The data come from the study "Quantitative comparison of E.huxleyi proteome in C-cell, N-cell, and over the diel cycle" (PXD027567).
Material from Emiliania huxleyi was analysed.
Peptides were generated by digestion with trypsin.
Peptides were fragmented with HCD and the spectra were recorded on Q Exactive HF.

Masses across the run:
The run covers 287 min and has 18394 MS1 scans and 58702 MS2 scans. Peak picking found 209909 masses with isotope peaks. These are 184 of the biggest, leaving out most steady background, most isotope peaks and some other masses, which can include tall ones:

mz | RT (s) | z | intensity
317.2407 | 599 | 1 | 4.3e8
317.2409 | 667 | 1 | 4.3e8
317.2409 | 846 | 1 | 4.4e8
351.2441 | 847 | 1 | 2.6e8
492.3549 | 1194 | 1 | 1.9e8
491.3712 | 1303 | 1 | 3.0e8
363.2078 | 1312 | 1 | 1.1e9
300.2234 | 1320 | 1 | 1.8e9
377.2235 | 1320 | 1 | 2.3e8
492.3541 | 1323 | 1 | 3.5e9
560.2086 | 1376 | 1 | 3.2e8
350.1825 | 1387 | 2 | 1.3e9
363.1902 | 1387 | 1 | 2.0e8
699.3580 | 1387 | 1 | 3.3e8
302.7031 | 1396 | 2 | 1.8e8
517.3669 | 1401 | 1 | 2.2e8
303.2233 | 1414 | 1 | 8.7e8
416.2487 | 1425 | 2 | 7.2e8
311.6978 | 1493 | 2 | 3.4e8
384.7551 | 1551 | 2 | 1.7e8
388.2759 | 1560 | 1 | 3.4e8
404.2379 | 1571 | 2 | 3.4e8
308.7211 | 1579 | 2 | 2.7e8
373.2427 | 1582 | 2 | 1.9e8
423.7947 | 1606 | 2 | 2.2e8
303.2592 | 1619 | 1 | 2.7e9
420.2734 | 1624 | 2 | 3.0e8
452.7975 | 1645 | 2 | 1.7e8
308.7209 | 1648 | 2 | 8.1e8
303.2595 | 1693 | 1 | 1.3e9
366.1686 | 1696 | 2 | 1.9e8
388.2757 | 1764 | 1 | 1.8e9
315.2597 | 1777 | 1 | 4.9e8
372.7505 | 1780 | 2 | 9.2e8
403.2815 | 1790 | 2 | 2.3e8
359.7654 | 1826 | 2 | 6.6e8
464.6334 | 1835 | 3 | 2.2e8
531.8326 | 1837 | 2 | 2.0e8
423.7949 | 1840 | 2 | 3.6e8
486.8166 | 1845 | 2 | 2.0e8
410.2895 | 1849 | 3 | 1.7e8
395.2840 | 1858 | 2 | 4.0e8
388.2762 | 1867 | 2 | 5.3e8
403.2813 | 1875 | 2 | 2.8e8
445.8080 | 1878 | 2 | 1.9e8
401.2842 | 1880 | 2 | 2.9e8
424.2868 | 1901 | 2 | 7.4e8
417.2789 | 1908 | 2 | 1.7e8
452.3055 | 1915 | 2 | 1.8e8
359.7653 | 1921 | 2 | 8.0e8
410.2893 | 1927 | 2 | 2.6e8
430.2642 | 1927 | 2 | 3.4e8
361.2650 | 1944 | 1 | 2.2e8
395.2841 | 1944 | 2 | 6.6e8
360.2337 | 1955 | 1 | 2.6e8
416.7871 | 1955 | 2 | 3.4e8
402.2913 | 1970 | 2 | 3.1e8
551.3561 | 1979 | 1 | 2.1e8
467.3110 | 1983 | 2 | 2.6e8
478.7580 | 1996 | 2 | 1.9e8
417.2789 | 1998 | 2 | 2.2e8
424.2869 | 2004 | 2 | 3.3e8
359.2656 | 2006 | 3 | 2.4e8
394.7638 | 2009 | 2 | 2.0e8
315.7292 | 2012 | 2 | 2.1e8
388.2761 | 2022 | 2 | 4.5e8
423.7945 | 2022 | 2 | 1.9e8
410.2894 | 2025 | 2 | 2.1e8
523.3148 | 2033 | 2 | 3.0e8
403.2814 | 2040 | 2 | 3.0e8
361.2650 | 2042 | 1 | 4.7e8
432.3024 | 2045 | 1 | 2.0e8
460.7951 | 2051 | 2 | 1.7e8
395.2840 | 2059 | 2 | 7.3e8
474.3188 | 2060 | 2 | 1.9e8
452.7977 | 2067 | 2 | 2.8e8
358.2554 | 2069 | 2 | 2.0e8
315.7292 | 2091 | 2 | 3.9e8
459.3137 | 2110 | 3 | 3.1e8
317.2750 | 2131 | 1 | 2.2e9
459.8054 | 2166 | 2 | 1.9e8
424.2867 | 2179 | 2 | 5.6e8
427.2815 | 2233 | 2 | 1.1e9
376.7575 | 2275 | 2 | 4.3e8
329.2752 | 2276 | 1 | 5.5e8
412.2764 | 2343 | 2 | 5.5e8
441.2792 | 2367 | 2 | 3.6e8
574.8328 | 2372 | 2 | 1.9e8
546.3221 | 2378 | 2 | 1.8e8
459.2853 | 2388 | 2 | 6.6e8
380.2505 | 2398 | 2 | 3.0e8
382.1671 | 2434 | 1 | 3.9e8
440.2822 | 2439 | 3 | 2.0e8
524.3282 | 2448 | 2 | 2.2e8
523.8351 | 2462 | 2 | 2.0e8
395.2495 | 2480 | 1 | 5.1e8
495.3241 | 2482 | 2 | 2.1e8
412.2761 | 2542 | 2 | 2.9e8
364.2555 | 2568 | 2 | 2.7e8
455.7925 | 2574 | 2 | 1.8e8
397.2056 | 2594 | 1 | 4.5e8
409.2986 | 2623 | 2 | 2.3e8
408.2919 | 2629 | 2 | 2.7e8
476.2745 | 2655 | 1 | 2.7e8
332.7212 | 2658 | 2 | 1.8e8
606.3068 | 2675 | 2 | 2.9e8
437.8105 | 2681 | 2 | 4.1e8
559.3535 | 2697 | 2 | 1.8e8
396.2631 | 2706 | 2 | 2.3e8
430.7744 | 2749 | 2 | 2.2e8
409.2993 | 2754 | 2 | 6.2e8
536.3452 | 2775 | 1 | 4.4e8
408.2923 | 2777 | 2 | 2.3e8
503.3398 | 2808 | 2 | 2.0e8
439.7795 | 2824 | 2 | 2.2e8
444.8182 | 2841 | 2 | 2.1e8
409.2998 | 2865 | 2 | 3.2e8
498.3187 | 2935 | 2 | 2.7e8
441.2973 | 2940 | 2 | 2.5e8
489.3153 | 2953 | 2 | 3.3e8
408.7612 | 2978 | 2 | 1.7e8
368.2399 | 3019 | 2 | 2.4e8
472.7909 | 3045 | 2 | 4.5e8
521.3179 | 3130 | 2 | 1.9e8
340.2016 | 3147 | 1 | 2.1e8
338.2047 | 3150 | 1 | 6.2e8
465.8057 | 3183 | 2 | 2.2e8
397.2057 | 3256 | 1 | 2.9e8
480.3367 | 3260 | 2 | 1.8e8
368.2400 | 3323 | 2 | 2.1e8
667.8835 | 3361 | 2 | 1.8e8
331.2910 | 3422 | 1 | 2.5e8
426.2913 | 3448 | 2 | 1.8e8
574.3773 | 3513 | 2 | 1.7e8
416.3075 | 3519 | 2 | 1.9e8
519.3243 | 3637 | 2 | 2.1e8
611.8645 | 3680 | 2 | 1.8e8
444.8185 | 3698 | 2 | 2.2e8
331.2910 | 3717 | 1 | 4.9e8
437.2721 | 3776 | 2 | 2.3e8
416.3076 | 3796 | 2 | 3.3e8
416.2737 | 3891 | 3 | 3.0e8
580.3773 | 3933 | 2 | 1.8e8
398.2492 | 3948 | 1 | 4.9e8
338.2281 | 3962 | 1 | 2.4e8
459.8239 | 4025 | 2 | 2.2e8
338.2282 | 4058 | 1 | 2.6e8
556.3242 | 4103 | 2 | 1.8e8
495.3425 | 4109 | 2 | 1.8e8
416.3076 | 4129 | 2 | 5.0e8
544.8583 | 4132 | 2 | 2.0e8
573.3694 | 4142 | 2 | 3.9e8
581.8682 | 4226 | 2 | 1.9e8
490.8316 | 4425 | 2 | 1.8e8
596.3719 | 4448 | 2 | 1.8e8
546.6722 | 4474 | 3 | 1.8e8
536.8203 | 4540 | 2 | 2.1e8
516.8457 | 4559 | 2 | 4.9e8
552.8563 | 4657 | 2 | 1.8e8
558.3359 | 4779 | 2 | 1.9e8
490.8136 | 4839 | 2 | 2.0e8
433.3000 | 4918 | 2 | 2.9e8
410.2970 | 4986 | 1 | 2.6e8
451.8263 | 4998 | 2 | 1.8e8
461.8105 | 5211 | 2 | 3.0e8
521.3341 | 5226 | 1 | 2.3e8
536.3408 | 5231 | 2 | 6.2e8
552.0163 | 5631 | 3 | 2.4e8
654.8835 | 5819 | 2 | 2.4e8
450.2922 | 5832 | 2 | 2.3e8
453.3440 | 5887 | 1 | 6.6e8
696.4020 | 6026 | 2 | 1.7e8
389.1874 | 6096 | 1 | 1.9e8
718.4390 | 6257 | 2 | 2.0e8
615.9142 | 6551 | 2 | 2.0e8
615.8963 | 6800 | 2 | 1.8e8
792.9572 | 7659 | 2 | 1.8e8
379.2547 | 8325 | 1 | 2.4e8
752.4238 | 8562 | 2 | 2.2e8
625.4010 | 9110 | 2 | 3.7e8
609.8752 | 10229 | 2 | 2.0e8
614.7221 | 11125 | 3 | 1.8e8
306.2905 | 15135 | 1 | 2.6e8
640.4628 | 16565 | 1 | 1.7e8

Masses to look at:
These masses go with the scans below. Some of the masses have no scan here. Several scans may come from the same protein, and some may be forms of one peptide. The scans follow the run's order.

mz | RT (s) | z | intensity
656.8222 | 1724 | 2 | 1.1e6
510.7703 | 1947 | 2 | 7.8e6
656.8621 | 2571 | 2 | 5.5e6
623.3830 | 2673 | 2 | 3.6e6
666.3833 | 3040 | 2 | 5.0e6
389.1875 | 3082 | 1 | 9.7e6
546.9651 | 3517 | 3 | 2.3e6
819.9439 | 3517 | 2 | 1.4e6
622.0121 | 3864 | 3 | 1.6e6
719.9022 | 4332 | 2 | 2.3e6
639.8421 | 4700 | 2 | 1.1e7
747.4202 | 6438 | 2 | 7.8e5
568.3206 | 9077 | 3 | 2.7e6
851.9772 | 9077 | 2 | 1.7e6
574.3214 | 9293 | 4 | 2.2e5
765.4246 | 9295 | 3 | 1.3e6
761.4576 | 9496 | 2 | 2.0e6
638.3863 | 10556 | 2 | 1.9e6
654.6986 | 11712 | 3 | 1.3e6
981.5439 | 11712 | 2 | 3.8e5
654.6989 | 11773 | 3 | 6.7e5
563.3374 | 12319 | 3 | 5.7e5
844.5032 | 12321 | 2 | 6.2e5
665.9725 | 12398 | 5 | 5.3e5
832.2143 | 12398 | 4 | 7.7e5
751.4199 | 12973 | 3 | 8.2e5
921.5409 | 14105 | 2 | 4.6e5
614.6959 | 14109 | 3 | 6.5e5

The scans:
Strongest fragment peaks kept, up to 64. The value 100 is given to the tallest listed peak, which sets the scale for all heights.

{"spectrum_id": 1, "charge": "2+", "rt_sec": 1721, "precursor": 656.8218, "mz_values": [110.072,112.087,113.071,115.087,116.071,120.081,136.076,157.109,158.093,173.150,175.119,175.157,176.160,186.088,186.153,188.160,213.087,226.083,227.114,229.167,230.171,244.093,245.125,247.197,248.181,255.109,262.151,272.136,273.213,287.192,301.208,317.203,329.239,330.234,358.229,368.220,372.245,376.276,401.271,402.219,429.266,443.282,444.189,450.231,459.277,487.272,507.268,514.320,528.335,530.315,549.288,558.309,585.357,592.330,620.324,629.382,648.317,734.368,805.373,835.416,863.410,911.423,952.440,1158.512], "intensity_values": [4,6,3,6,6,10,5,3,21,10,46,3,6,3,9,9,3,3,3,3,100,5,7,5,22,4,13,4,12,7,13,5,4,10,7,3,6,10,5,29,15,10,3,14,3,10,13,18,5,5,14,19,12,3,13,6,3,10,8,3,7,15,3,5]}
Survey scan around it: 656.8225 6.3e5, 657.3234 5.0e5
Explained peaks:
175.12 → y1+ +R
262.15 → y2+ +S
450.23 → y4+ +TS
911.42 → y8+
287.19 → b1+ +[TMT6plex]-G
402.22 → b2+ +D
549.29 → b3+ +F
620.32 → b4+ +A
734.37 → b5+ +N
863.41 → b6+ +E
157.11 → y1-H2O+
158.09 → y1-NH3+
245.13 → y2-NH3+
592.33 → a4+
835.42 → a6+
112.09 → immonium R-NH3
120.08 → immonium F
230.17 → cleaved tag
Candidate: [TMT6plex]-GDFANETSSR
How sure: 99%
From: glycerol-3-phosphate dehydrogenase (EHUX00137_LOCUS46373, A0A7S3TYD4)

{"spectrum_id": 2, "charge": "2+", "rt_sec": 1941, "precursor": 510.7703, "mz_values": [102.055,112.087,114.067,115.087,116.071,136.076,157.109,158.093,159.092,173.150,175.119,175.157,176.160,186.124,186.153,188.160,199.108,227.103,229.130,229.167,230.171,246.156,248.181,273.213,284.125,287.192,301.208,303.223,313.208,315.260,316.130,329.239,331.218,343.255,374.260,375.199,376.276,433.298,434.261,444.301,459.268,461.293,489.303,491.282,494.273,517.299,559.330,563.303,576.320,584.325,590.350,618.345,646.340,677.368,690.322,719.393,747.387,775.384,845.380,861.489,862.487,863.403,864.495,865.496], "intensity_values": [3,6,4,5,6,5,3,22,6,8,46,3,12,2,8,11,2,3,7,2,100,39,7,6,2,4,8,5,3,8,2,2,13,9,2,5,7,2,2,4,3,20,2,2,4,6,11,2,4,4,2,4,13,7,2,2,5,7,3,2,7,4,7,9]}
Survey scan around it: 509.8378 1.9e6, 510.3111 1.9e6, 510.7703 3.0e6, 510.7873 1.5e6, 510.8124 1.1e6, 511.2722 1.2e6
Explained peaks: nothing assigned
Candidate: no peptide assigned

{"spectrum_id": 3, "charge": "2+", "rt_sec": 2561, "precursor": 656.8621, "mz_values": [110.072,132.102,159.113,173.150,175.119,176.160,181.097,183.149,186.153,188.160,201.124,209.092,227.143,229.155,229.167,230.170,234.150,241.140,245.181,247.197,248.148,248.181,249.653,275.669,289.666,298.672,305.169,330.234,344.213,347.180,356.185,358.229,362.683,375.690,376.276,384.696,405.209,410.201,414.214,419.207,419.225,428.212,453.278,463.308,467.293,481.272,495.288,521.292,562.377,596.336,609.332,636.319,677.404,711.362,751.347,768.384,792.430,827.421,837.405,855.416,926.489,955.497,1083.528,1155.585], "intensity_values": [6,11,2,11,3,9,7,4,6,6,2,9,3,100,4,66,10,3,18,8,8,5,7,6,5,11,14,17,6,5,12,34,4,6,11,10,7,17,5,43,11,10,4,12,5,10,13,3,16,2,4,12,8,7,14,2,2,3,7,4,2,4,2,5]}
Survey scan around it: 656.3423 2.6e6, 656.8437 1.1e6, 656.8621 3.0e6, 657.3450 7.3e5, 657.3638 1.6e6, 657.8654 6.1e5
Explained peaks:
376.28 → y1+ +K[TMT6plex]
463.31 → y2+ +S
562.38 → y3+ +V
677.40 → y4+ +D
792.43 → y5+ +D
955.50 → y6+ +Y
358.23 → b1+ +[TMT6plex]-Q
521.29 → b2+ +Y
636.32 → b3+ +D
751.35 → b4+ +D
330.23 → a1+
230.17 → cleaved tag
Candidate: [TMT6plex]-QYDDVSK[TMT6plex]
How sure: 99%
From: Pyruvate dehydrogenase E1, alpha subunit (EHUX00137_LOCUS46395, R1B9S2)

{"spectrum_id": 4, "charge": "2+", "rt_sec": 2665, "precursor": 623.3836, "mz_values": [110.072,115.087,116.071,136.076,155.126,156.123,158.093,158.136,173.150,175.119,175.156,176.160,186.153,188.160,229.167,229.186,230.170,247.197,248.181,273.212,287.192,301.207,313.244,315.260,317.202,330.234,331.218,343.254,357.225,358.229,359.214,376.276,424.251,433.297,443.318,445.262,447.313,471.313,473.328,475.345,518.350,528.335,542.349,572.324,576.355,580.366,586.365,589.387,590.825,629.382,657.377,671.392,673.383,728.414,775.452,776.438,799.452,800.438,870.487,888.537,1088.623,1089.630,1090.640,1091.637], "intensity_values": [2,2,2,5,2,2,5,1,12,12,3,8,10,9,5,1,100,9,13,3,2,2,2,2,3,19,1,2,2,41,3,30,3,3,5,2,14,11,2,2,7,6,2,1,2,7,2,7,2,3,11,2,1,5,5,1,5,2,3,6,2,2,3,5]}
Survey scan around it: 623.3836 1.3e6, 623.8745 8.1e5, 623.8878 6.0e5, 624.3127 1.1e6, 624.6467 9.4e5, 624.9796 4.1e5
Explained peaks:
376.28 → y1+ +K[TMT6plex]
447.31 → y2+ +A
518.35 → y3+ +A
589.39 → y4+ +A
775.45 → y6+ +GE
888.54 → y7+ +L
358.23 → b1+ +[TMT6plex]-Q
471.31 → b2+ +L
528.34 → b3+ +G
657.38 → b4+ +E
728.41 → b5+ +A
799.45 → b6+ +A
870.49 → b7+ +A
330.23 → a1+
443.32 → a2+
629.38 → a4+
230.17 → cleaved tag
Candidate: [TMT6plex]-QLGEAAAK[TMT6plex]
How sure: 99%
From: glycerol-3-phosphate dehydrogenase (EHUX00137_LOCUS46373, A0A7S3TYD4)

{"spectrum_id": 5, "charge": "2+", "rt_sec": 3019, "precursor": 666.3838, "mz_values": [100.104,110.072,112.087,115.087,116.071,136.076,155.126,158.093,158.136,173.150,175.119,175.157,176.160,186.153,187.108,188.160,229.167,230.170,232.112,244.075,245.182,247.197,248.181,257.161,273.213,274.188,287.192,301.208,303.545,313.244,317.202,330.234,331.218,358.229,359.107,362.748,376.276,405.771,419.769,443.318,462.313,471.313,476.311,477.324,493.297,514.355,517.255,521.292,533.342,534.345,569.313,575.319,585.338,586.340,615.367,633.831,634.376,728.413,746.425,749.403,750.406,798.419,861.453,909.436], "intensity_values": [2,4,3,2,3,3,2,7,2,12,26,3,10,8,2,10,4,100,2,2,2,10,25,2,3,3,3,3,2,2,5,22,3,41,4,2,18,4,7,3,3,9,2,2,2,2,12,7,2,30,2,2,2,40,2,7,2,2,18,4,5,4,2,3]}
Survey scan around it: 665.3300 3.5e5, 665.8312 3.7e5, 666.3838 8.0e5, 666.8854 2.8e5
Explained peaks:
376.28 → y1+ +K[TMT6plex]
477.32 → y2+ +T
534.35 → y3+ +G
746.43 → y5+ +PD
861.45 → y6+ +D
358.23 → b1+ +[TMT6plex]-Q
471.31 → b2+ +L
586.34 → b3+ +D
798.42 → b5+ +PD
728.41 → y5-H2O+
569.31 → b3-NH3+
330.23 → a1+
443.32 → a2+
230.17 → cleaved tag
Candidate: [TMT6plex]-QLDPDGTK[TMT6plex]
How sure: 99%
From: Pyruvate dehydrogenase E1, alpha subunit (EHUX00137_LOCUS46395, R1B9S2)

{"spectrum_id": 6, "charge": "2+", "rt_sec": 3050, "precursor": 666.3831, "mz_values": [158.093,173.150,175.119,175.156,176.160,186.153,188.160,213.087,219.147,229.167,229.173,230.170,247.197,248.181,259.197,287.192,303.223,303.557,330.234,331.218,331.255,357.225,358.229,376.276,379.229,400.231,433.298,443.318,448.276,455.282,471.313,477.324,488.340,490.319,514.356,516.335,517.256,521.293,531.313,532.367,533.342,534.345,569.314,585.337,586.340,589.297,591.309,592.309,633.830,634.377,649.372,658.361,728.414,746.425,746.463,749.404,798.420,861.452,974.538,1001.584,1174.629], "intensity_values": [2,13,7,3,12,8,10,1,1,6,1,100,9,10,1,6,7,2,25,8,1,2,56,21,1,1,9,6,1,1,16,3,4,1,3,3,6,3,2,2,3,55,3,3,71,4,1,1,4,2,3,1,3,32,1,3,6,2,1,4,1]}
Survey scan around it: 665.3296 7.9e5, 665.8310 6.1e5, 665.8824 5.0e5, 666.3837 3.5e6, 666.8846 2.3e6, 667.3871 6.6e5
Same precursor as scan 5. The peaks in common include that scan's b2+, b3+, b5+, y1+, y2+, y3+, y5+ and y6+.
Explained peaks:
376.28 → y1+ +K[TMT6plex]
477.32 → y2+ +T
534.35 → y3+ +G
649.37 → y4+ +D
746.43 → y5+ +P
861.45 → y6+ +D
974.54 → y7+ +L
358.23 → b1+ +[TMT6plex]-Q
471.31 → b2+ +L
586.34 → b3+ +D
798.42 → b5+ +PD
516.34 → y3-H2O+
728.41 → y5-H2O+
569.31 → b3-NH3+
330.23 → a1+
443.32 → a2+
213.09 → int. DP
230.17 → cleaved tag
Candidate: [TMT6plex]-QLDPDGTK[TMT6plex]
How sure: 99%
From: Pyruvate dehydrogenase E1, alpha subunit (EHUX00137_LOCUS46395, R1B9S2)

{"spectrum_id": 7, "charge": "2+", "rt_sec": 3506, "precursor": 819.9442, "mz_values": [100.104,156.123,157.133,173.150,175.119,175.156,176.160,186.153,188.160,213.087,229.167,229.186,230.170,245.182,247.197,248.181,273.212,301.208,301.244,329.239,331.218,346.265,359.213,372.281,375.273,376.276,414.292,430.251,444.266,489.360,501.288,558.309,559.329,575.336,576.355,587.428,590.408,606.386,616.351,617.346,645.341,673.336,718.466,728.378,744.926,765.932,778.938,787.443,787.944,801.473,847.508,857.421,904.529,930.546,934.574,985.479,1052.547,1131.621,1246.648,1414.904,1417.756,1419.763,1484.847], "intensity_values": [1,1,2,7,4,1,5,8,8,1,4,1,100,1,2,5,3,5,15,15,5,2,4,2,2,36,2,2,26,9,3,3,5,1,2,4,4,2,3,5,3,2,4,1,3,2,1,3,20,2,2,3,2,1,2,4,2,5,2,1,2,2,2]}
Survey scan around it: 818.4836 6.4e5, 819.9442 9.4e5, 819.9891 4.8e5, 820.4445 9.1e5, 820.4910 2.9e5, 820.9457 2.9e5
Explained peaks:
376.28 → y1+ +K[TMT6plex]
489.36 → y2+ +L
590.41 → y3+ +T
718.47 → y4+ +Q
847.51 → y5+ +E
329.24 → b1+ +[TMT6plex]-V
444.27 → b2+ +D
501.29 → b3+ +G
558.31 → b4+ +G
645.34 → b5+ +S
930.55 → y6-CH4SO+
1131.62 → y9-CH4SO+
1246.65 → y10-CH4SO+
728.38 → b6-CH4SO+
857.42 → b7-CH4SO+
985.48 → b8-CH4SO+
301.24 → a1+
617.35 → a5+
787.94 → prec-CH4SO++
230.17 → cleaved tag
Candidate: [TMT6plex]-VDGGSM[Oxidation]EQTLK[TMT6plex]
How sure: 99%
From: Pyruvate dehydrogenase E1, alpha subunit (EHUX00137_LOCUS46395, R1B9S2)

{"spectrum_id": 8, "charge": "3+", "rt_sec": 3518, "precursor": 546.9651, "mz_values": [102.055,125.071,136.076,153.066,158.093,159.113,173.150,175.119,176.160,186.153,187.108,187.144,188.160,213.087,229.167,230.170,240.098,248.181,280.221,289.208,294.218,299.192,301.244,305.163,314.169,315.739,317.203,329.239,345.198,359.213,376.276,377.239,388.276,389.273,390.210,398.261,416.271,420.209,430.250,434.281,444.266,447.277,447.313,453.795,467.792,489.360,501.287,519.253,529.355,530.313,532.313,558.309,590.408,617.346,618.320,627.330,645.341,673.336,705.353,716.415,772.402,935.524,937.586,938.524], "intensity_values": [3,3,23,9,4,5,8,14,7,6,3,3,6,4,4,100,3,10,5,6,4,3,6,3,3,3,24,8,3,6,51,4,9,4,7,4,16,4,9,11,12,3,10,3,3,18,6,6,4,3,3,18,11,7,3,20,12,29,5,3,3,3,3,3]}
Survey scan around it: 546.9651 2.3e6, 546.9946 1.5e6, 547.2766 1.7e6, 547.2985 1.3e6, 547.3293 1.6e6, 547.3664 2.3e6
The same neutral mass as scan 7, in a different charge state and at about the same time. Shared peaks include that scan's b1+, b2+, b3+, b4+, b5+, y1+, y2+ and y3+.
Explained peaks:
376.28 → y1+ +K[TMT6plex]
489.36 → y2+ +L
590.41 → y3+ +T
329.24 → b1+ +[TMT6plex]-V
444.27 → b2+ +D
501.29 → b3+ +G
558.31 → b4+ +G
645.34 → b5+ +S
627.33 → b5-H2O+
301.24 → a1+
416.27 → a2+
530.31 → a4+
617.35 → a5+
102.06 → immonium E
230.17 → cleaved tag
Candidate: [TMT6plex]-VDGGSM[Oxidation]EQTLK[TMT6plex]
How sure: 99%
From: Pyruvate dehydrogenase E1, alpha subunit (EHUX00137_LOCUS46395, R1B9S2)

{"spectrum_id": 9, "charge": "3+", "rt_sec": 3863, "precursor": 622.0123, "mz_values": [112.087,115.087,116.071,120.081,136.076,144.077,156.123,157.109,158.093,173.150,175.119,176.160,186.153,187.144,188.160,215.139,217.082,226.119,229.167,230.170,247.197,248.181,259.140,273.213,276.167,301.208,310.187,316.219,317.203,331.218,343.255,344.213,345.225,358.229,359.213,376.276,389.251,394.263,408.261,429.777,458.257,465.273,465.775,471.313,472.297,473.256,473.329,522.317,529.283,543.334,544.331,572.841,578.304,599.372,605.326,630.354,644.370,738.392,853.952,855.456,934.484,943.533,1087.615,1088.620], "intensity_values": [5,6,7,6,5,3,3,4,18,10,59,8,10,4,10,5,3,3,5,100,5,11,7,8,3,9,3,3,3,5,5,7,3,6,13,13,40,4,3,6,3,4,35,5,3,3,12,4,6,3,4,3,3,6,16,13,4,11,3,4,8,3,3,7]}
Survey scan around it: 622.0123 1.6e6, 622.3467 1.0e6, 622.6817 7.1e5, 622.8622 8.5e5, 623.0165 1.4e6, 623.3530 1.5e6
Explained peaks:
175.12 → y1+ +R
276.17 → y2+ +T
389.25 → y3+ +L
605.33 → y5+ +TD
934.48 → y8+ +LTD
344.21 → b1+ +[TMT6plex]-N
458.26 → b2+ +N
408.26 → b3++ +K[TMT6plex]
465.78 → b4++ +D
522.32 → b5++ +L
572.84 → b6++ +T
630.35 → b7++ +D
738.39 → b9++ +TD
157.11 → y1-H2O+
158.09 → y1-NH3+
259.14 → y2-NH3+
316.22 → a1+
112.09 → immonium R-NH3
230.17 → cleaved tag
Candidate: [TMT6plex]-NNK[TMT6plex]DLTDTDLTR
How sure: 99%
From: Pyruvate dehydrogenase E1, alpha subunit (EHUX00137_LOCUS46395, R1B9S2)

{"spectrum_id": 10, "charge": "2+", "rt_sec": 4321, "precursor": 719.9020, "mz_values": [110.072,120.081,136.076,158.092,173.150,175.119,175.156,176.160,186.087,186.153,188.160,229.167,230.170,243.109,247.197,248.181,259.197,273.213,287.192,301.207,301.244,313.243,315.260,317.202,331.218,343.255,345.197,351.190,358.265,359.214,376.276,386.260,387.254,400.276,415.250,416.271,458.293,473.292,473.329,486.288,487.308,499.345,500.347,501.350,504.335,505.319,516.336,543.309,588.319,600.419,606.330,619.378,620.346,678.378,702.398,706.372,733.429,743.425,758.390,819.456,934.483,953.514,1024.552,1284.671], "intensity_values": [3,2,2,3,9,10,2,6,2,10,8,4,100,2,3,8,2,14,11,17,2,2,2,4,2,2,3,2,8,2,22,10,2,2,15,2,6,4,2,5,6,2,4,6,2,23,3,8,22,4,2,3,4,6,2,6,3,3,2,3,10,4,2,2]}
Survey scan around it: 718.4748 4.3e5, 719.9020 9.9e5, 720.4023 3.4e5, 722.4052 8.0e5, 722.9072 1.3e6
Explained peaks:
376.28 → y1+ +K[TMT6plex]
505.32 → y2+ +E
620.35 → y3+ +D
733.43 → y4+ +L
953.51 → y6+ +GY
1024.55 → y7+ +A
301.21 → b1+ +[TMT6plex]-A
415.25 → b2+ +N
486.29 → b3+ +A
543.31 → b4+ +G
706.37 → b5+ +Y
819.46 → b6+ +L
934.48 → b7+ +D
358.27 → y1-H2O+
487.31 → y2-H2O+
273.21 → a1+
387.25 → a2+
458.29 → a3+
678.38 → a5+
243.11 → int. NAG
136.08 → immonium Y
230.17 → cleaved tag
Candidate: [TMT6plex]-ANAGYLDEK[TMT6plex]
How sure: 99%
From: glycerol-3-phosphate dehydrogenase (EHUX00137_LOCUS46373, A0A7S3TYD4)

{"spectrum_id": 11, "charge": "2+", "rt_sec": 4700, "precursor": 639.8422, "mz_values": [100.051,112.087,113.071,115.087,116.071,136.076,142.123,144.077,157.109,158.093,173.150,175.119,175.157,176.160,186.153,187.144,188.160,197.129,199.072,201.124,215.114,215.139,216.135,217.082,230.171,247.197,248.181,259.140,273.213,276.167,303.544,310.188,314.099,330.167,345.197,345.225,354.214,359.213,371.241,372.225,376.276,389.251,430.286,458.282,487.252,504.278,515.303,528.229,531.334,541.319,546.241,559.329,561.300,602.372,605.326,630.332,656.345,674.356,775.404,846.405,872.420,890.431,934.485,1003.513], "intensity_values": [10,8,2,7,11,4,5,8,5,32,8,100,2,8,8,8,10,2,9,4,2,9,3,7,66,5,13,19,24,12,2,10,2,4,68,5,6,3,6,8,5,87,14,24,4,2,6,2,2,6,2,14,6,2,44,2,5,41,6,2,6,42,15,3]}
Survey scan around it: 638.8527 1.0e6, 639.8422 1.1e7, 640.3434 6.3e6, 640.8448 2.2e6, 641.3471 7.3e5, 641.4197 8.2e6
Against scan 9, the neutral mass is about 585.35 Da lighter. Shared peaks include scan 9's y1+, y2+, y3+, y5+ and y8+.
Explained peaks:
175.12 → y1+ +R
276.17 → y2+ +T
389.25 → y3+ +L
504.28 → y4+ +D
605.33 → y5+ +T
934.49 → y8+ +LTD
345.20 → b1+ +[TMT6plex]-D
458.28 → b2+ +L
559.33 → b3+ +T
674.36 → b4+ +D
775.40 → b5+ +T
890.43 → b6+ +D
1003.51 → b7+ +L
157.11 → y1-H2O+
158.09 → y1-NH3+
259.14 → y2-NH3+
371.24 → y3-H2O+
372.23 → y3-NH3+
487.25 → y4-NH3+
541.32 → b3-H2O+
656.35 → b4-H2O+
872.42 → b6-H2O+
430.29 → a2+
531.33 → a3+
187.14 → int. LT-CO
197.13 → int. LT-H2O
199.07 → int. TD-H2O
215.14 → int. LT
217.08 → int. TD
330.17 → int. LTD
112.09 → immonium R-NH3
230.17 → cleaved tag
Candidate: [TMT6plex]-DLTDTDLTR
How sure: 99%
From: Pyruvate dehydrogenase E1, alpha subunit (EHUX00137_LOCUS46395, R1B9S2)

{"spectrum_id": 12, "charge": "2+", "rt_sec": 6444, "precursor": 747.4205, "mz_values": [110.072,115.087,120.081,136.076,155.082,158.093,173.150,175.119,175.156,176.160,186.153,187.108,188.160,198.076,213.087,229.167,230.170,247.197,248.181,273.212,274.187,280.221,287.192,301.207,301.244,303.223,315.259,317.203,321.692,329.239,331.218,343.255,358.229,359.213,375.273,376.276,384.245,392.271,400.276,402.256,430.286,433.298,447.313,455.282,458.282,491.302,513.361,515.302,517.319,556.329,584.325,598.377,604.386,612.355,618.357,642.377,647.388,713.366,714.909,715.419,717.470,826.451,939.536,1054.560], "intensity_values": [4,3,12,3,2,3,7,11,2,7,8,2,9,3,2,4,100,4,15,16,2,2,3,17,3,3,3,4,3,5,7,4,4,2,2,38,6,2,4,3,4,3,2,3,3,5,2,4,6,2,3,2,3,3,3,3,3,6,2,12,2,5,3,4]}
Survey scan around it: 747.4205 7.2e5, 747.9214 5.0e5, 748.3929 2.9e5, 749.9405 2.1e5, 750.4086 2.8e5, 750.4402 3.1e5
Explained peaks:
376.28 → y1+ +K[TMT6plex]
491.30 → y2+ +D
604.39 → y3+ +I
717.47 → y4+ +L
301.21 → b1+ +[TMT6plex]-A
384.25 → b2-CH4SO+
455.28 → b3-CH4SO+
584.33 → b4-CH4SO+
713.37 → b5-CH4SO+
826.45 → b6-CH4SO+
939.54 → b7-CH4SO+
1054.56 → b8-CH4SO+
273.21 → a1+
715.42 → prec-CH4SO++
230.17 → cleaved tag
Candidate: [TMT6plex]-AM[Oxidation]AEELIDK[TMT6plex]
How sure: 70%
From: glycerol-3-phosphate dehydrogenase (EHUX00137_LOCUS46373, A0A7S3TYD4), if the peptide is right

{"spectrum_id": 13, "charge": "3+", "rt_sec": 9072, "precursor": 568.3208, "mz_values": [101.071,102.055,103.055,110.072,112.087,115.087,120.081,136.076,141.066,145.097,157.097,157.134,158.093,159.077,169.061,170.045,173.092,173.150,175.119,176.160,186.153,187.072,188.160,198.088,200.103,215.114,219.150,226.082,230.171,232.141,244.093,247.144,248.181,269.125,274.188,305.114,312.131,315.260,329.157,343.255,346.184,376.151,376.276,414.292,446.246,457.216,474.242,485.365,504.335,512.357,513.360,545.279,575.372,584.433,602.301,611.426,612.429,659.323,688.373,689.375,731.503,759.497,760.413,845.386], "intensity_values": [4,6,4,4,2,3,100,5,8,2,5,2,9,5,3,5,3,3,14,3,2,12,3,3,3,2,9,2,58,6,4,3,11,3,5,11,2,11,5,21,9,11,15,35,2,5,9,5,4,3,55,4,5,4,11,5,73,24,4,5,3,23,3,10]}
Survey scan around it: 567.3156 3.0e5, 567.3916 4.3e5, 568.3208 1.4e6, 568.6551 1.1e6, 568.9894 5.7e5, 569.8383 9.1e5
Explained peaks:
175.12 → y1+ +R
232.14 → y2+ +G
346.18 → y3+ +N
474.24 → y4+ +Q
545.28 → y5+ +A
602.30 → y6+ +G
659.32 → y7+ +G
845.39 → y9+ +GE
343.26 → b1+ +[TMT6plex]-I
414.29 → b2+ +A
513.36 → b3+ +V
612.43 → b4+ +V
759.50 → b5+ +F
158.09 → y1-NH3+
215.11 → y2-NH3+
329.16 → y3-NH3+
457.22 → y4-NH3+
315.26 → a1+
485.37 → a3+
584.43 → a4+
731.50 → a5+
157.10 → int. VG
159.08 → int. GE-CO
169.06 → int. GE-H2O
187.07 → int. GE
200.10 → int. AQ
219.15 → int. VF-CO
226.08 → int. GEG-H2O
244.09 → int. GEG
247.14 → int. VF
101.07 → immonium Q
102.06 → immonium E
112.09 → immonium R-NH3
120.08 → immonium F
230.17 → cleaved tag
Candidate: [TMT6plex]-IAVVFVGEGGAQNGR
How sure: 99%
From: Pyruvate dehydrogenase E1, alpha subunit (EHUX00137_LOCUS46395, R1B9S2)

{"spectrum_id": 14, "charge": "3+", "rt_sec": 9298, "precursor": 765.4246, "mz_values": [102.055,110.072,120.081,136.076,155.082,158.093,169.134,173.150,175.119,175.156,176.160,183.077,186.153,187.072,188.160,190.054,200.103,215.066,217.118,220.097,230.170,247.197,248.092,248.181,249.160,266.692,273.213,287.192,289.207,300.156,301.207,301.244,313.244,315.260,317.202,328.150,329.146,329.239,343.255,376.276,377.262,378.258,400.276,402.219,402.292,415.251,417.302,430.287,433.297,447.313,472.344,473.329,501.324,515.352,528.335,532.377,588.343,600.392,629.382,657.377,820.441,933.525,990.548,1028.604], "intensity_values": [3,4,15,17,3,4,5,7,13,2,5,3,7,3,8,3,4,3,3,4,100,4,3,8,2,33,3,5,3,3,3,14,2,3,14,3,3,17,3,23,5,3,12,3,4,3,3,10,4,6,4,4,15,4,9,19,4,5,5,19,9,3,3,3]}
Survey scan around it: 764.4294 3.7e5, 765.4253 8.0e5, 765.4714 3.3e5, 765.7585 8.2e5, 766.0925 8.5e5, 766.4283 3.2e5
Explained peaks:
175.12 → y1+ +R
532.38 → y2+ +K[TMT6plex]
266.69 → y2++
1028.60 → y8+
588.34 → y9++ +F
329.24 → b1+ +[TMT6plex]-V
400.28 → b2+ +A
528.34 → b3+ +Q
657.38 → b4+ +E
820.44 → b5+ +Y
933.53 → b6+ +I
990.55 → b7+ +G
158.09 → y1-NH3+
515.35 → y2-NH3+
301.24 → a1+
629.38 → a4+
300.16 → int. IGE
329.15 → int. AQE
102.06 → immonium E
120.08 → immonium F
136.08 → immonium Y
230.17 → cleaved tag
Candidate: [TMT6plex]-VAQEYIGEFGGPVADK[TMT6plex]R
How sure: 99%
From: glycerol-3-phosphate dehydrogenase (EHUX00137_LOCUS46373, A0A7S3TYD4)

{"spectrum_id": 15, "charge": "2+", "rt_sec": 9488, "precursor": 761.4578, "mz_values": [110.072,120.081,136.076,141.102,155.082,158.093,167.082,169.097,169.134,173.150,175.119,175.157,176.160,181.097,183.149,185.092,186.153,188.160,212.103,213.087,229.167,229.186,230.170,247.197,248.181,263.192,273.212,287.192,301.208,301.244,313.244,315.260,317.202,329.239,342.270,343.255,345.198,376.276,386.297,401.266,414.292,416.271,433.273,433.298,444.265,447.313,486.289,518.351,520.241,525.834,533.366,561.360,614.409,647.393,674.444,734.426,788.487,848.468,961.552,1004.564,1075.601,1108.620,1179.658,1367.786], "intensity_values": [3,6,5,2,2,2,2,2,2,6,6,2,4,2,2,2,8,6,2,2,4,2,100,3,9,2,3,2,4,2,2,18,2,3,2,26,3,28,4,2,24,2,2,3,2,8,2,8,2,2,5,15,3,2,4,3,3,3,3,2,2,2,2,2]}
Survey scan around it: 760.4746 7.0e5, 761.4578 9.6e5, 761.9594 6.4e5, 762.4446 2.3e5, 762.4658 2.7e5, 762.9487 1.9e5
Explained peaks:
376.28 → y1+ +K[TMT6plex]
447.31 → y2+ +A
518.35 → y3+ +A
647.39 → y4+ +E
734.43 → y5+ +S
848.47 → y6+ +N
961.55 → y7+ +L
1108.62 → y8+ +F
1179.66 → y9+ +A
343.26 → b1+ +[TMT6plex]-L
414.29 → b2+ +A
561.36 → b3+ +F
674.44 → b4+ +L
788.49 → b5+ +N
1004.56 → b7+ +SE
1075.60 → b8+ +A
315.26 → a1+
386.30 → a2+
533.37 → a3+
120.08 → immonium F
230.17 → cleaved tag
Candidate: [TMT6plex]-LAFLNSEAAK[TMT6plex]
How sure: 99%
From: glycerol-3-phosphate dehydrogenase (EHUX00137_LOCUS46373, A0A7S3TYD4)

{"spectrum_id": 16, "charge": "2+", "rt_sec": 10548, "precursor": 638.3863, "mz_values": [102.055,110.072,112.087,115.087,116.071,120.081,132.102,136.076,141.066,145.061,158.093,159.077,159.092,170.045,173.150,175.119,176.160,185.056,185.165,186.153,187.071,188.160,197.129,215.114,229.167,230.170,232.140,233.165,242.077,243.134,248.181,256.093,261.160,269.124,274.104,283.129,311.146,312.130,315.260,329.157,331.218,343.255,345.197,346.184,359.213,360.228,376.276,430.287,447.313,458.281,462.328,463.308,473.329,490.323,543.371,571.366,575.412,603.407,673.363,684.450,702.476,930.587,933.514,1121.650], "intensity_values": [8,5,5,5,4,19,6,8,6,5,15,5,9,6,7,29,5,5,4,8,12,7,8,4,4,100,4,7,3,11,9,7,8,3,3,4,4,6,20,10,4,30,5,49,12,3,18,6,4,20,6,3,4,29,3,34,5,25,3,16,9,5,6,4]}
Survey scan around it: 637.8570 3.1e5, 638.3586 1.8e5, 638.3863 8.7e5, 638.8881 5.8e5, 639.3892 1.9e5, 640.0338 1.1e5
Explained peaks:
175.12 → y1+ +R
232.14 → y2+ +G
346.18 → y3+ +N
673.36 → y6+ +VID
933.51 → y8+ +FI
343.26 → b1+ +[TMT6plex]-L
490.32 → b2+ +F
603.41 → b3+ +I
702.48 → b4+ +V
930.59 → b6+ +ID
158.09 → y1-NH3+
215.11 → y2-NH3+
329.16 → y3-NH3+
315.26 → a1+
462.33 → a2+
575.41 → a3+
360.23 → int. FIV
112.09 → immonium R-NH3
120.08 → immonium F
230.17 → cleaved tag
Candidate: [TMT6plex]-LFIVIDNGR
How sure: 99%
From: Pyruvate dehydrogenase E1, alpha subunit (EHUX00137_LOCUS46395, R1B9S2)

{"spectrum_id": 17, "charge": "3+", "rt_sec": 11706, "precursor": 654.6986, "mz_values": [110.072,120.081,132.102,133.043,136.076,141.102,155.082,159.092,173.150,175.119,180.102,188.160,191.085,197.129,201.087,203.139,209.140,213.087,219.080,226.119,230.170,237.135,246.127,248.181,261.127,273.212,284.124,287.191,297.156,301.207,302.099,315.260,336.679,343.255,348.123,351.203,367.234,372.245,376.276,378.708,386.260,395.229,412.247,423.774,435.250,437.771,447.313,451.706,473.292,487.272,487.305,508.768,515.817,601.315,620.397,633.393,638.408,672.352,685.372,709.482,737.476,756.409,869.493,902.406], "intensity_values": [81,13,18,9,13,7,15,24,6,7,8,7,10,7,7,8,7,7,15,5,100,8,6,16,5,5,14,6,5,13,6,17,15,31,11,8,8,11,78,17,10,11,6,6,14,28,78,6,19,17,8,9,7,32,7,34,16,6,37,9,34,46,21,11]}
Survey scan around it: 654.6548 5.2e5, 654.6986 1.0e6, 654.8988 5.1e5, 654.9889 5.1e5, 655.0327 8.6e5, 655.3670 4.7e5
Explained peaks:
376.28 → y1+ +K[TMT6plex]
447.31 → y2+ +A
633.39 → y3+ +W
287.19 → b1+ +[TMT6plex]-G
386.26 → b2+ +V
473.29 → b3+ +S
685.37 → b5+ +PD
756.41 → b6+ +A
869.49 → b7+ +I
284.12 → int. PDA
348.12 → int. M[Oxidation]AE
159.09 → immonium W
230.17 → cleaved tag
Candidate: [TMT6plex]-GVSPDAIM[Oxidation]AELWAK[TMT6plex]
How sure: 99%
From: Pyruvate dehydrogenase E1, alpha subunit (EHUX00137_LOCUS46395, R1B9S2)

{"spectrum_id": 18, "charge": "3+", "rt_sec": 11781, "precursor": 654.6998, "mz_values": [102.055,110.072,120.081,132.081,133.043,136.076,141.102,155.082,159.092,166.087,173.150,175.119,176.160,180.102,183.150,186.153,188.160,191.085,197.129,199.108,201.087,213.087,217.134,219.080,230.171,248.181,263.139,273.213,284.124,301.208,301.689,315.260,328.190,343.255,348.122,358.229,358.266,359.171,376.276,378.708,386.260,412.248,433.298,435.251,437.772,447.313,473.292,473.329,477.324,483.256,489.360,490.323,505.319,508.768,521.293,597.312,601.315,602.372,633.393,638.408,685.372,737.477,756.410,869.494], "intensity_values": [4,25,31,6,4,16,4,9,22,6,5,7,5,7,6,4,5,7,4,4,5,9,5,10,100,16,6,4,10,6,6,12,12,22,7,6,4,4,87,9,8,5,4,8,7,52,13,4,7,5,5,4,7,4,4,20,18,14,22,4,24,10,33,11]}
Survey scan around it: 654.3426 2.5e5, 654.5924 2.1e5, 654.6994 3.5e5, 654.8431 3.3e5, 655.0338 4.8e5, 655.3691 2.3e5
The same precursor as scan 17. The peaks in common include scan 17's b2+, b3+, b5+, b6+, b7+, y1+, y2+ and y3+.
Explained peaks:
376.28 → y1+ +K[TMT6plex]
447.31 → y2+ +A
633.39 → y3+ +W
386.26 → b2+ +[TMT6plex]-GV
473.29 → b3+ +S
685.37 → b5+ +PD
756.41 → b6+ +A
869.49 → b7+ +I
358.27 → a2+
284.12 → int. PDA
348.12 → int. M[Oxidation]AE
102.06 → immonium E
159.09 → immonium W
230.17 → cleaved tag
Candidate: [TMT6plex]-GVSPDAIM[Oxidation]AELWAK[TMT6plex]
How sure: 99%
From: Pyruvate dehydrogenase E1, alpha subunit (EHUX00137_LOCUS46395, R1B9S2)

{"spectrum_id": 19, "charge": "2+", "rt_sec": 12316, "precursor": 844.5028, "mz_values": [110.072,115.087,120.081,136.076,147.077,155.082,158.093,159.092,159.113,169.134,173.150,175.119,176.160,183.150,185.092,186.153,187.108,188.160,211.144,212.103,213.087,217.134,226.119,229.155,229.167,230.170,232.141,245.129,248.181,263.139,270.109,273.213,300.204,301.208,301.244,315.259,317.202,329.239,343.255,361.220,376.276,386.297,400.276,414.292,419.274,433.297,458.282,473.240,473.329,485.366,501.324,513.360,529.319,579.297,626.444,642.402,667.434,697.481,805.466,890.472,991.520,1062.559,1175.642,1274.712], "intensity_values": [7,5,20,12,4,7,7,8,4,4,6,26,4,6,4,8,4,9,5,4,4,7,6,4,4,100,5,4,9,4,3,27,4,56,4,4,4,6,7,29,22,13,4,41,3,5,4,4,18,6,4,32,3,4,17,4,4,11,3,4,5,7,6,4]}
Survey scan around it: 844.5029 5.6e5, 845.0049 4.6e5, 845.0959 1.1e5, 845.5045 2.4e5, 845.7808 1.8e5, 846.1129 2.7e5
Explained peaks:
175.12 → y1+ +R
361.22 → y3+ +SV
890.47 → y8+
991.52 → y9+ +T
1062.56 → y10+ +A
1175.64 → y11+ +L
1274.71 → y12+ +V
301.21 → b1+ +[TMT6plex]-A
414.29 → b2+ +I
513.36 → b3+ +V
626.44 → b4+ +L
697.48 → b5+ +A
158.09 → y1-NH3+
273.21 → a1+
386.30 → a2+
485.37 → a3+
155.08 → int. GP
159.11 → int. SV-CO
187.11 → int. SV
217.13 → int. PF-CO
245.13 → int. PF
473.24 → int. PFLD
120.08 → immonium F
230.17 → cleaved tag
Candidate: [TMT6plex]-AIVLATGPFLDSVR
How sure: 99%
From: glycerol-3-phosphate dehydrogenase (EHUX00137_LOCUS46373, A0A7S3TYD4)

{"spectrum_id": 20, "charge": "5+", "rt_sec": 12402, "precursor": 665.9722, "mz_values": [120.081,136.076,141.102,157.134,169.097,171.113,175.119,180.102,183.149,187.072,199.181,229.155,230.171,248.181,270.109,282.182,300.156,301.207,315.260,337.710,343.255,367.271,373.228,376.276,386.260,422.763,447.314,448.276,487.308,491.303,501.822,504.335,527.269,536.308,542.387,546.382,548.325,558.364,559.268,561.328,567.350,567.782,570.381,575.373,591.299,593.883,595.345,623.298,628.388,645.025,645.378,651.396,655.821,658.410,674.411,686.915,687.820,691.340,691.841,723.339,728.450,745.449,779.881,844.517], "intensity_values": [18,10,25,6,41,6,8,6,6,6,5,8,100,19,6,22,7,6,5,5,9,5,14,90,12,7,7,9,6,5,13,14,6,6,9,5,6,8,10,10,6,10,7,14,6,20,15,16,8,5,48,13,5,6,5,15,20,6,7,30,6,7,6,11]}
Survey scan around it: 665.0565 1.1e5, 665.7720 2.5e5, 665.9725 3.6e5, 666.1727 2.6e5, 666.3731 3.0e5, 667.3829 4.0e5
Explained peaks:
376.28 → y1+ +K[TMT6plex]
491.30 → y2+ +D
548.33 → y3+ +G
645.38 → y4+ +P
501.82 → y5++ +K[TMT6plex]
558.36 → y6++ +I
593.88 → y7++ +A
651.40 → y8++ +D
686.92 → y9++ +A
559.27 → b8++
623.30 → b9++ +Q
687.82 → b10++ +E
723.34 → b11++ +A
779.88 → b12++ +I
270.11 → int. PGD
282.18 → int. AIP
300.16 → int. IAD
542.39 → int. AIK[TMT6plex]
120.08 → immonium F
230.17 → cleaved tag
Candidate: [TMT6plex]-GFM[Oxidation]HLDNGQEAIPALIADAIK[TMT6plex]PGDK[TMT6plex] isolated at M+1
How sure: 98%
From: Pyruvate dehydrogenase E1, alpha subunit (EHUX00137_LOCUS46395, R1B9S2)

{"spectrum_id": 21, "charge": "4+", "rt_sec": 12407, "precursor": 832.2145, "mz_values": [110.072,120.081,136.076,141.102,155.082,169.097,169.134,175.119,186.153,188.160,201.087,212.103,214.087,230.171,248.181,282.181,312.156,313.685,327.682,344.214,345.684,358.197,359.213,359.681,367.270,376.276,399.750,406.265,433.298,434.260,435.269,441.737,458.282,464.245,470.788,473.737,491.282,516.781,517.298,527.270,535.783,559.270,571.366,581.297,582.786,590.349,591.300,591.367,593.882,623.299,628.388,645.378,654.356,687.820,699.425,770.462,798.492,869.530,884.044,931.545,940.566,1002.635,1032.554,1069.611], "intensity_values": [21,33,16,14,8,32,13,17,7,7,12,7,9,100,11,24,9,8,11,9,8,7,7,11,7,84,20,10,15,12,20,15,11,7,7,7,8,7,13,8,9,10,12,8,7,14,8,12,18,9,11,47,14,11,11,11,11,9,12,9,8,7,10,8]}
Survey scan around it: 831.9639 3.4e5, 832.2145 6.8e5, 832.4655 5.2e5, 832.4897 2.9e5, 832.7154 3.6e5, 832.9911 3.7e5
Explained peaks:
376.28 → y1+ +K[TMT6plex]
645.38 → y4+ +PGD
1002.64 → y5+ +K[TMT6plex]
593.88 → y7++ +AI
458.28 → y9+++ +AD
884.04 → y13++
434.26 → b2+ +[TMT6plex]-GF
581.30 → b3+ +M[Oxidation]
359.68 → b4++ +H
473.74 → b6++ +LD
559.27 → b8++ +NG
623.30 → b9++ +Q
687.82 → b10++ +E
517.30 → b3-CH4SO+
654.36 → b4-CH4SO+
406.27 → a2+
282.18 → int. AIP
110.07 → immonium H
120.08 → immonium F
230.17 → cleaved tag
Candidate: [TMT6plex]-GFM[Oxidation]HLDNGQEAIPALIADAIK[TMT6plex]PGDK[TMT6plex] isolated at M+1
How sure: 99%
From: Pyruvate dehydrogenase E1, alpha subunit (EHUX00137_LOCUS46395, R1B9S2)

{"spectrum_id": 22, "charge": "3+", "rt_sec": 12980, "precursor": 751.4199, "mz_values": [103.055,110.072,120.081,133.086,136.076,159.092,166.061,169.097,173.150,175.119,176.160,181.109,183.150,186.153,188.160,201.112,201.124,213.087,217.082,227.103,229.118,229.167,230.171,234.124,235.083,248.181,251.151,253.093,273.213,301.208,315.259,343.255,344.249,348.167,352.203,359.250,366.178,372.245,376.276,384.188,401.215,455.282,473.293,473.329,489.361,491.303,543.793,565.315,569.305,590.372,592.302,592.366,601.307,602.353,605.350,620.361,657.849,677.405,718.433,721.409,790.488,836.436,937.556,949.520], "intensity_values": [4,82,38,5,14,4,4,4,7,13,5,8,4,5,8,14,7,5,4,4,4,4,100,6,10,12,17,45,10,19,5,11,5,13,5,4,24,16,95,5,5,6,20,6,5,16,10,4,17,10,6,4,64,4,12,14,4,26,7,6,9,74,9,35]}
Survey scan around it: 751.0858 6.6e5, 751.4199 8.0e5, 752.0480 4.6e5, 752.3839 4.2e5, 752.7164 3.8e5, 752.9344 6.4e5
Explained peaks:
376.28 → y1+ +K[TMT6plex]
491.30 → y2+ +D
590.37 → y3+ +V
677.41 → y4+ +S
790.49 → y5+ +L
937.56 → y6+ +F
301.21 → b1+ +[TMT6plex]-A
372.25 → b2+ +A
473.29 → b3+ +T
620.36 → b4+ +F
721.41 → b5+ +T
836.44 → b6+ +D
949.52 → b7+ +L
543.79 → b8++ +H
601.31 → b9++ +D
657.85 → b10++ +I
359.25 → y1-NH3+
455.28 → b3-H2O+
602.35 → b4-H2O+
592.30 → b9-H2O++
273.21 → a1+
344.25 → a2+
592.37 → a4+
201.12 → int. LS
217.08 → int. TD
229.12 → int. DL
251.15 → int. LH
253.09 → int. HD
366.18 → int. DLH
110.07 → immonium H
120.08 → immonium F
230.17 → cleaved tag
Candidate: [TMT6plex]-AATFTDLHDIFLSVDK[TMT6plex] isolated at M+1
How sure: 99%
From: glycerol-3-phosphate dehydrogenase (EHUX00137_LOCUS46373, A0A7S3TYD4)

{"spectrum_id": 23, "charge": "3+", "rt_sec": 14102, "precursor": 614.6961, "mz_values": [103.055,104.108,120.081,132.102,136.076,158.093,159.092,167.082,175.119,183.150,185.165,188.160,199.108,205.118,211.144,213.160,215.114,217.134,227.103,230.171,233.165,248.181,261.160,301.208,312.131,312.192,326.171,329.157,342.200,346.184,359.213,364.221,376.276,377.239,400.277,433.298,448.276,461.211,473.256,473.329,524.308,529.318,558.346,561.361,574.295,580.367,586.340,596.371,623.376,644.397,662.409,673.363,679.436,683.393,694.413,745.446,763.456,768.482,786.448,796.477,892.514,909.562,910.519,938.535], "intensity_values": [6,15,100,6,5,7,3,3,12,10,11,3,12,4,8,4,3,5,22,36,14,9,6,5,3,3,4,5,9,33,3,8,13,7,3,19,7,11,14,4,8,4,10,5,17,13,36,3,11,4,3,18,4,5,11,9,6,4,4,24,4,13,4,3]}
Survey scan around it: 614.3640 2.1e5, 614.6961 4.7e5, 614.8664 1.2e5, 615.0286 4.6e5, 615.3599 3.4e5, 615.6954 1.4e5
Relative to scan 16, the neutral mass is about 566.31 Da heavier. Shared peaks include scan 16's y1+, y3+ and y6+. Moved by the same mass: that scan's b1+ to 909.56 (b6+ here).
Explained peaks:
175.12 → y1+ +R
346.18 → y3+ +NG
461.21 → y4+ +D
574.30 → y5+ +I
673.36 → y6+ +V
786.45 → y7+ +I
359.21 → b1+ +[TMT6plex]-E
473.26 → b2+ +N
586.34 → b3+ +L
683.39 → b4+ +P
796.48 → b5+ +L
909.56 → b6+ +L
158.09 → y1-NH3+
215.11 → y2-NH3+
329.16 → y3-NH3+
558.35 → a3+
768.48 → a5+
183.15 → int. LP-CO
185.17 → int. IV-CO
211.14 → int. LP
213.16 → int. IV
233.17 → int. LF-CO
261.16 → int. LF
120.08 → immonium F
230.17 → cleaved tag
Candidate: [TMT6plex]-ENLPLLFIVIDNGR
How sure: 99%
From: Pyruvate dehydrogenase E1, alpha subunit (EHUX00137_LOCUS46395, R1B9S2)

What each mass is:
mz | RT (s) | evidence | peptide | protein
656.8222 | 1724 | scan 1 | [TMT6plex]-GDFANETSSR | glycerol-3-phosphate dehydrogenase (A0A7S3TYD4)
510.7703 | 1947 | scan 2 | unassigned | -
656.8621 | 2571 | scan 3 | [TMT6plex]-QYDDVSK[TMT6plex] | Pyruvate dehydrogenase E1, alpha subunit (R1B9S2)
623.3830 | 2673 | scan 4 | [TMT6plex]-QLGEAAAK[TMT6plex] | glycerol-3-phosphate dehydrogenase (A0A7S3TYD4)
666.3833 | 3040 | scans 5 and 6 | [TMT6plex]-QLDPDGTK[TMT6plex] | Pyruvate dehydrogenase E1, alpha subunit (R1B9S2)
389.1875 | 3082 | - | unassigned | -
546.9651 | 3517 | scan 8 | [TMT6plex]-VDGGSM[Oxidation]EQTLK[TMT6plex] | Pyruvate dehydrogenase E1, alpha subunit (R1B9S2)
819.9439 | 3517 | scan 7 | [TMT6plex]-VDGGSM[Oxidation]EQTLK[TMT6plex] | Pyruvate dehydrogenase E1, alpha subunit (R1B9S2)
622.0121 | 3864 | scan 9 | [TMT6plex]-NNK[TMT6plex]DLTDTDLTR | Pyruvate dehydrogenase E1, alpha subunit (R1B9S2)
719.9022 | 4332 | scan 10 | [TMT6plex]-ANAGYLDEK[TMT6plex] | glycerol-3-phosphate dehydrogenase (A0A7S3TYD4)
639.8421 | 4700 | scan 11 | [TMT6plex]-DLTDTDLTR | Pyruvate dehydrogenase E1, alpha subunit (R1B9S2)
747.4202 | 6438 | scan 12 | [TMT6plex]-AM[Oxidation]AEELIDK[TMT6plex] (uncertain) | glycerol-3-phosphate dehydrogenase (A0A7S3TYD4), if the peptide is right
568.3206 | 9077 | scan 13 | [TMT6plex]-IAVVFVGEGGAQNGR | Pyruvate dehydrogenase E1, alpha subunit (R1B9S2)
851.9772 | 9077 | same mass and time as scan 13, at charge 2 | [TMT6plex]-IAVVFVGEGGAQNGR | Pyruvate dehydrogenase E1, alpha subunit (R1B9S2)
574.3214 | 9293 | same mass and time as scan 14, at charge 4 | [TMT6plex]-VAQEYIGEFGGPVADK[TMT6plex]R | glycerol-3-phosphate dehydrogenase (A0A7S3TYD4)
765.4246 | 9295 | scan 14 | [TMT6plex]-VAQEYIGEFGGPVADK[TMT6plex]R | glycerol-3-phosphate dehydrogenase (A0A7S3TYD4)
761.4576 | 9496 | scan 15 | [TMT6plex]-LAFLNSEAAK[TMT6plex] | glycerol-3-phosphate dehydrogenase (A0A7S3TYD4)
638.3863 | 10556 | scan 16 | [TMT6plex]-LFIVIDNGR | Pyruvate dehydrogenase E1, alpha subunit (R1B9S2)
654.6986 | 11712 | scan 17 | [TMT6plex]-GVSPDAIM[Oxidation]AELWAK[TMT6plex] | Pyruvate dehydrogenase E1, alpha subunit (R1B9S2)
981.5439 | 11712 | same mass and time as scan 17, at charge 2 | [TMT6plex]-GVSPDAIM[Oxidation]AELWAK[TMT6plex] | Pyruvate dehydrogenase E1, alpha subunit (R1B9S2)
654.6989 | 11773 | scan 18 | [TMT6plex]-GVSPDAIM[Oxidation]AELWAK[TMT6plex] | Pyruvate dehydrogenase E1, alpha subunit (R1B9S2)
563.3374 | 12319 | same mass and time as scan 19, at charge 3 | [TMT6plex]-AIVLATGPFLDSVR | glycerol-3-phosphate dehydrogenase (A0A7S3TYD4)
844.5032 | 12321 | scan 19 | [TMT6plex]-AIVLATGPFLDSVR | glycerol-3-phosphate dehydrogenase (A0A7S3TYD4)
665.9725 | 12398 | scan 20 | [TMT6plex]-GFM[Oxidation]HLDNGQEAIPALIADAIK[TMT6plex]PGDK[TMT6plex] isolated at M+1 | Pyruvate dehydrogenase E1, alpha subunit (R1B9S2)
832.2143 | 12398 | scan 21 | [TMT6plex]-GFM[Oxidation]HLDNGQEAIPALIADAIK[TMT6plex]PGDK[TMT6plex] isolated at M+1 | Pyruvate dehydrogenase E1, alpha subunit (R1B9S2)
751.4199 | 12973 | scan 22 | [TMT6plex]-AATFTDLHDIFLSVDK[TMT6plex] isolated at M+1 | glycerol-3-phosphate dehydrogenase (A0A7S3TYD4)
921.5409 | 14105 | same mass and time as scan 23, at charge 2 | [TMT6plex]-ENLPLLFIVIDNGR | Pyruvate dehydrogenase E1, alpha subunit (R1B9S2)
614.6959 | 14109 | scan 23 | [TMT6plex]-ENLPLLFIVIDNGR | Pyruvate dehydrogenase E1, alpha subunit (R1B9S2)

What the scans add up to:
- Scans 1, 4, 10, 14, 15, 19 and 22: 7 peptides of glycerol-3-phosphate dehydrogenase (EHUX00137_LOCUS46373, A0A7S3TYD4). These scans cover residues 123-132, 329-342, 623-632, 659-675 and 681-713 of its 876 residues. Scan 12 may belong here too.
- Scans 3, 5, 6, 7, 8, 9, 11, 13, 16, 17, 18, 20, 21 and 23: 10 peptides of Pyruvate dehydrogenase E1, alpha subunit (EHUX00137_LOCUS46395, R1B9S2). These scans cover residues 54-65, 96-102, 133-157, 172-185, 232-239, 244-258, 269-282 and 311-321 of its 801 residues.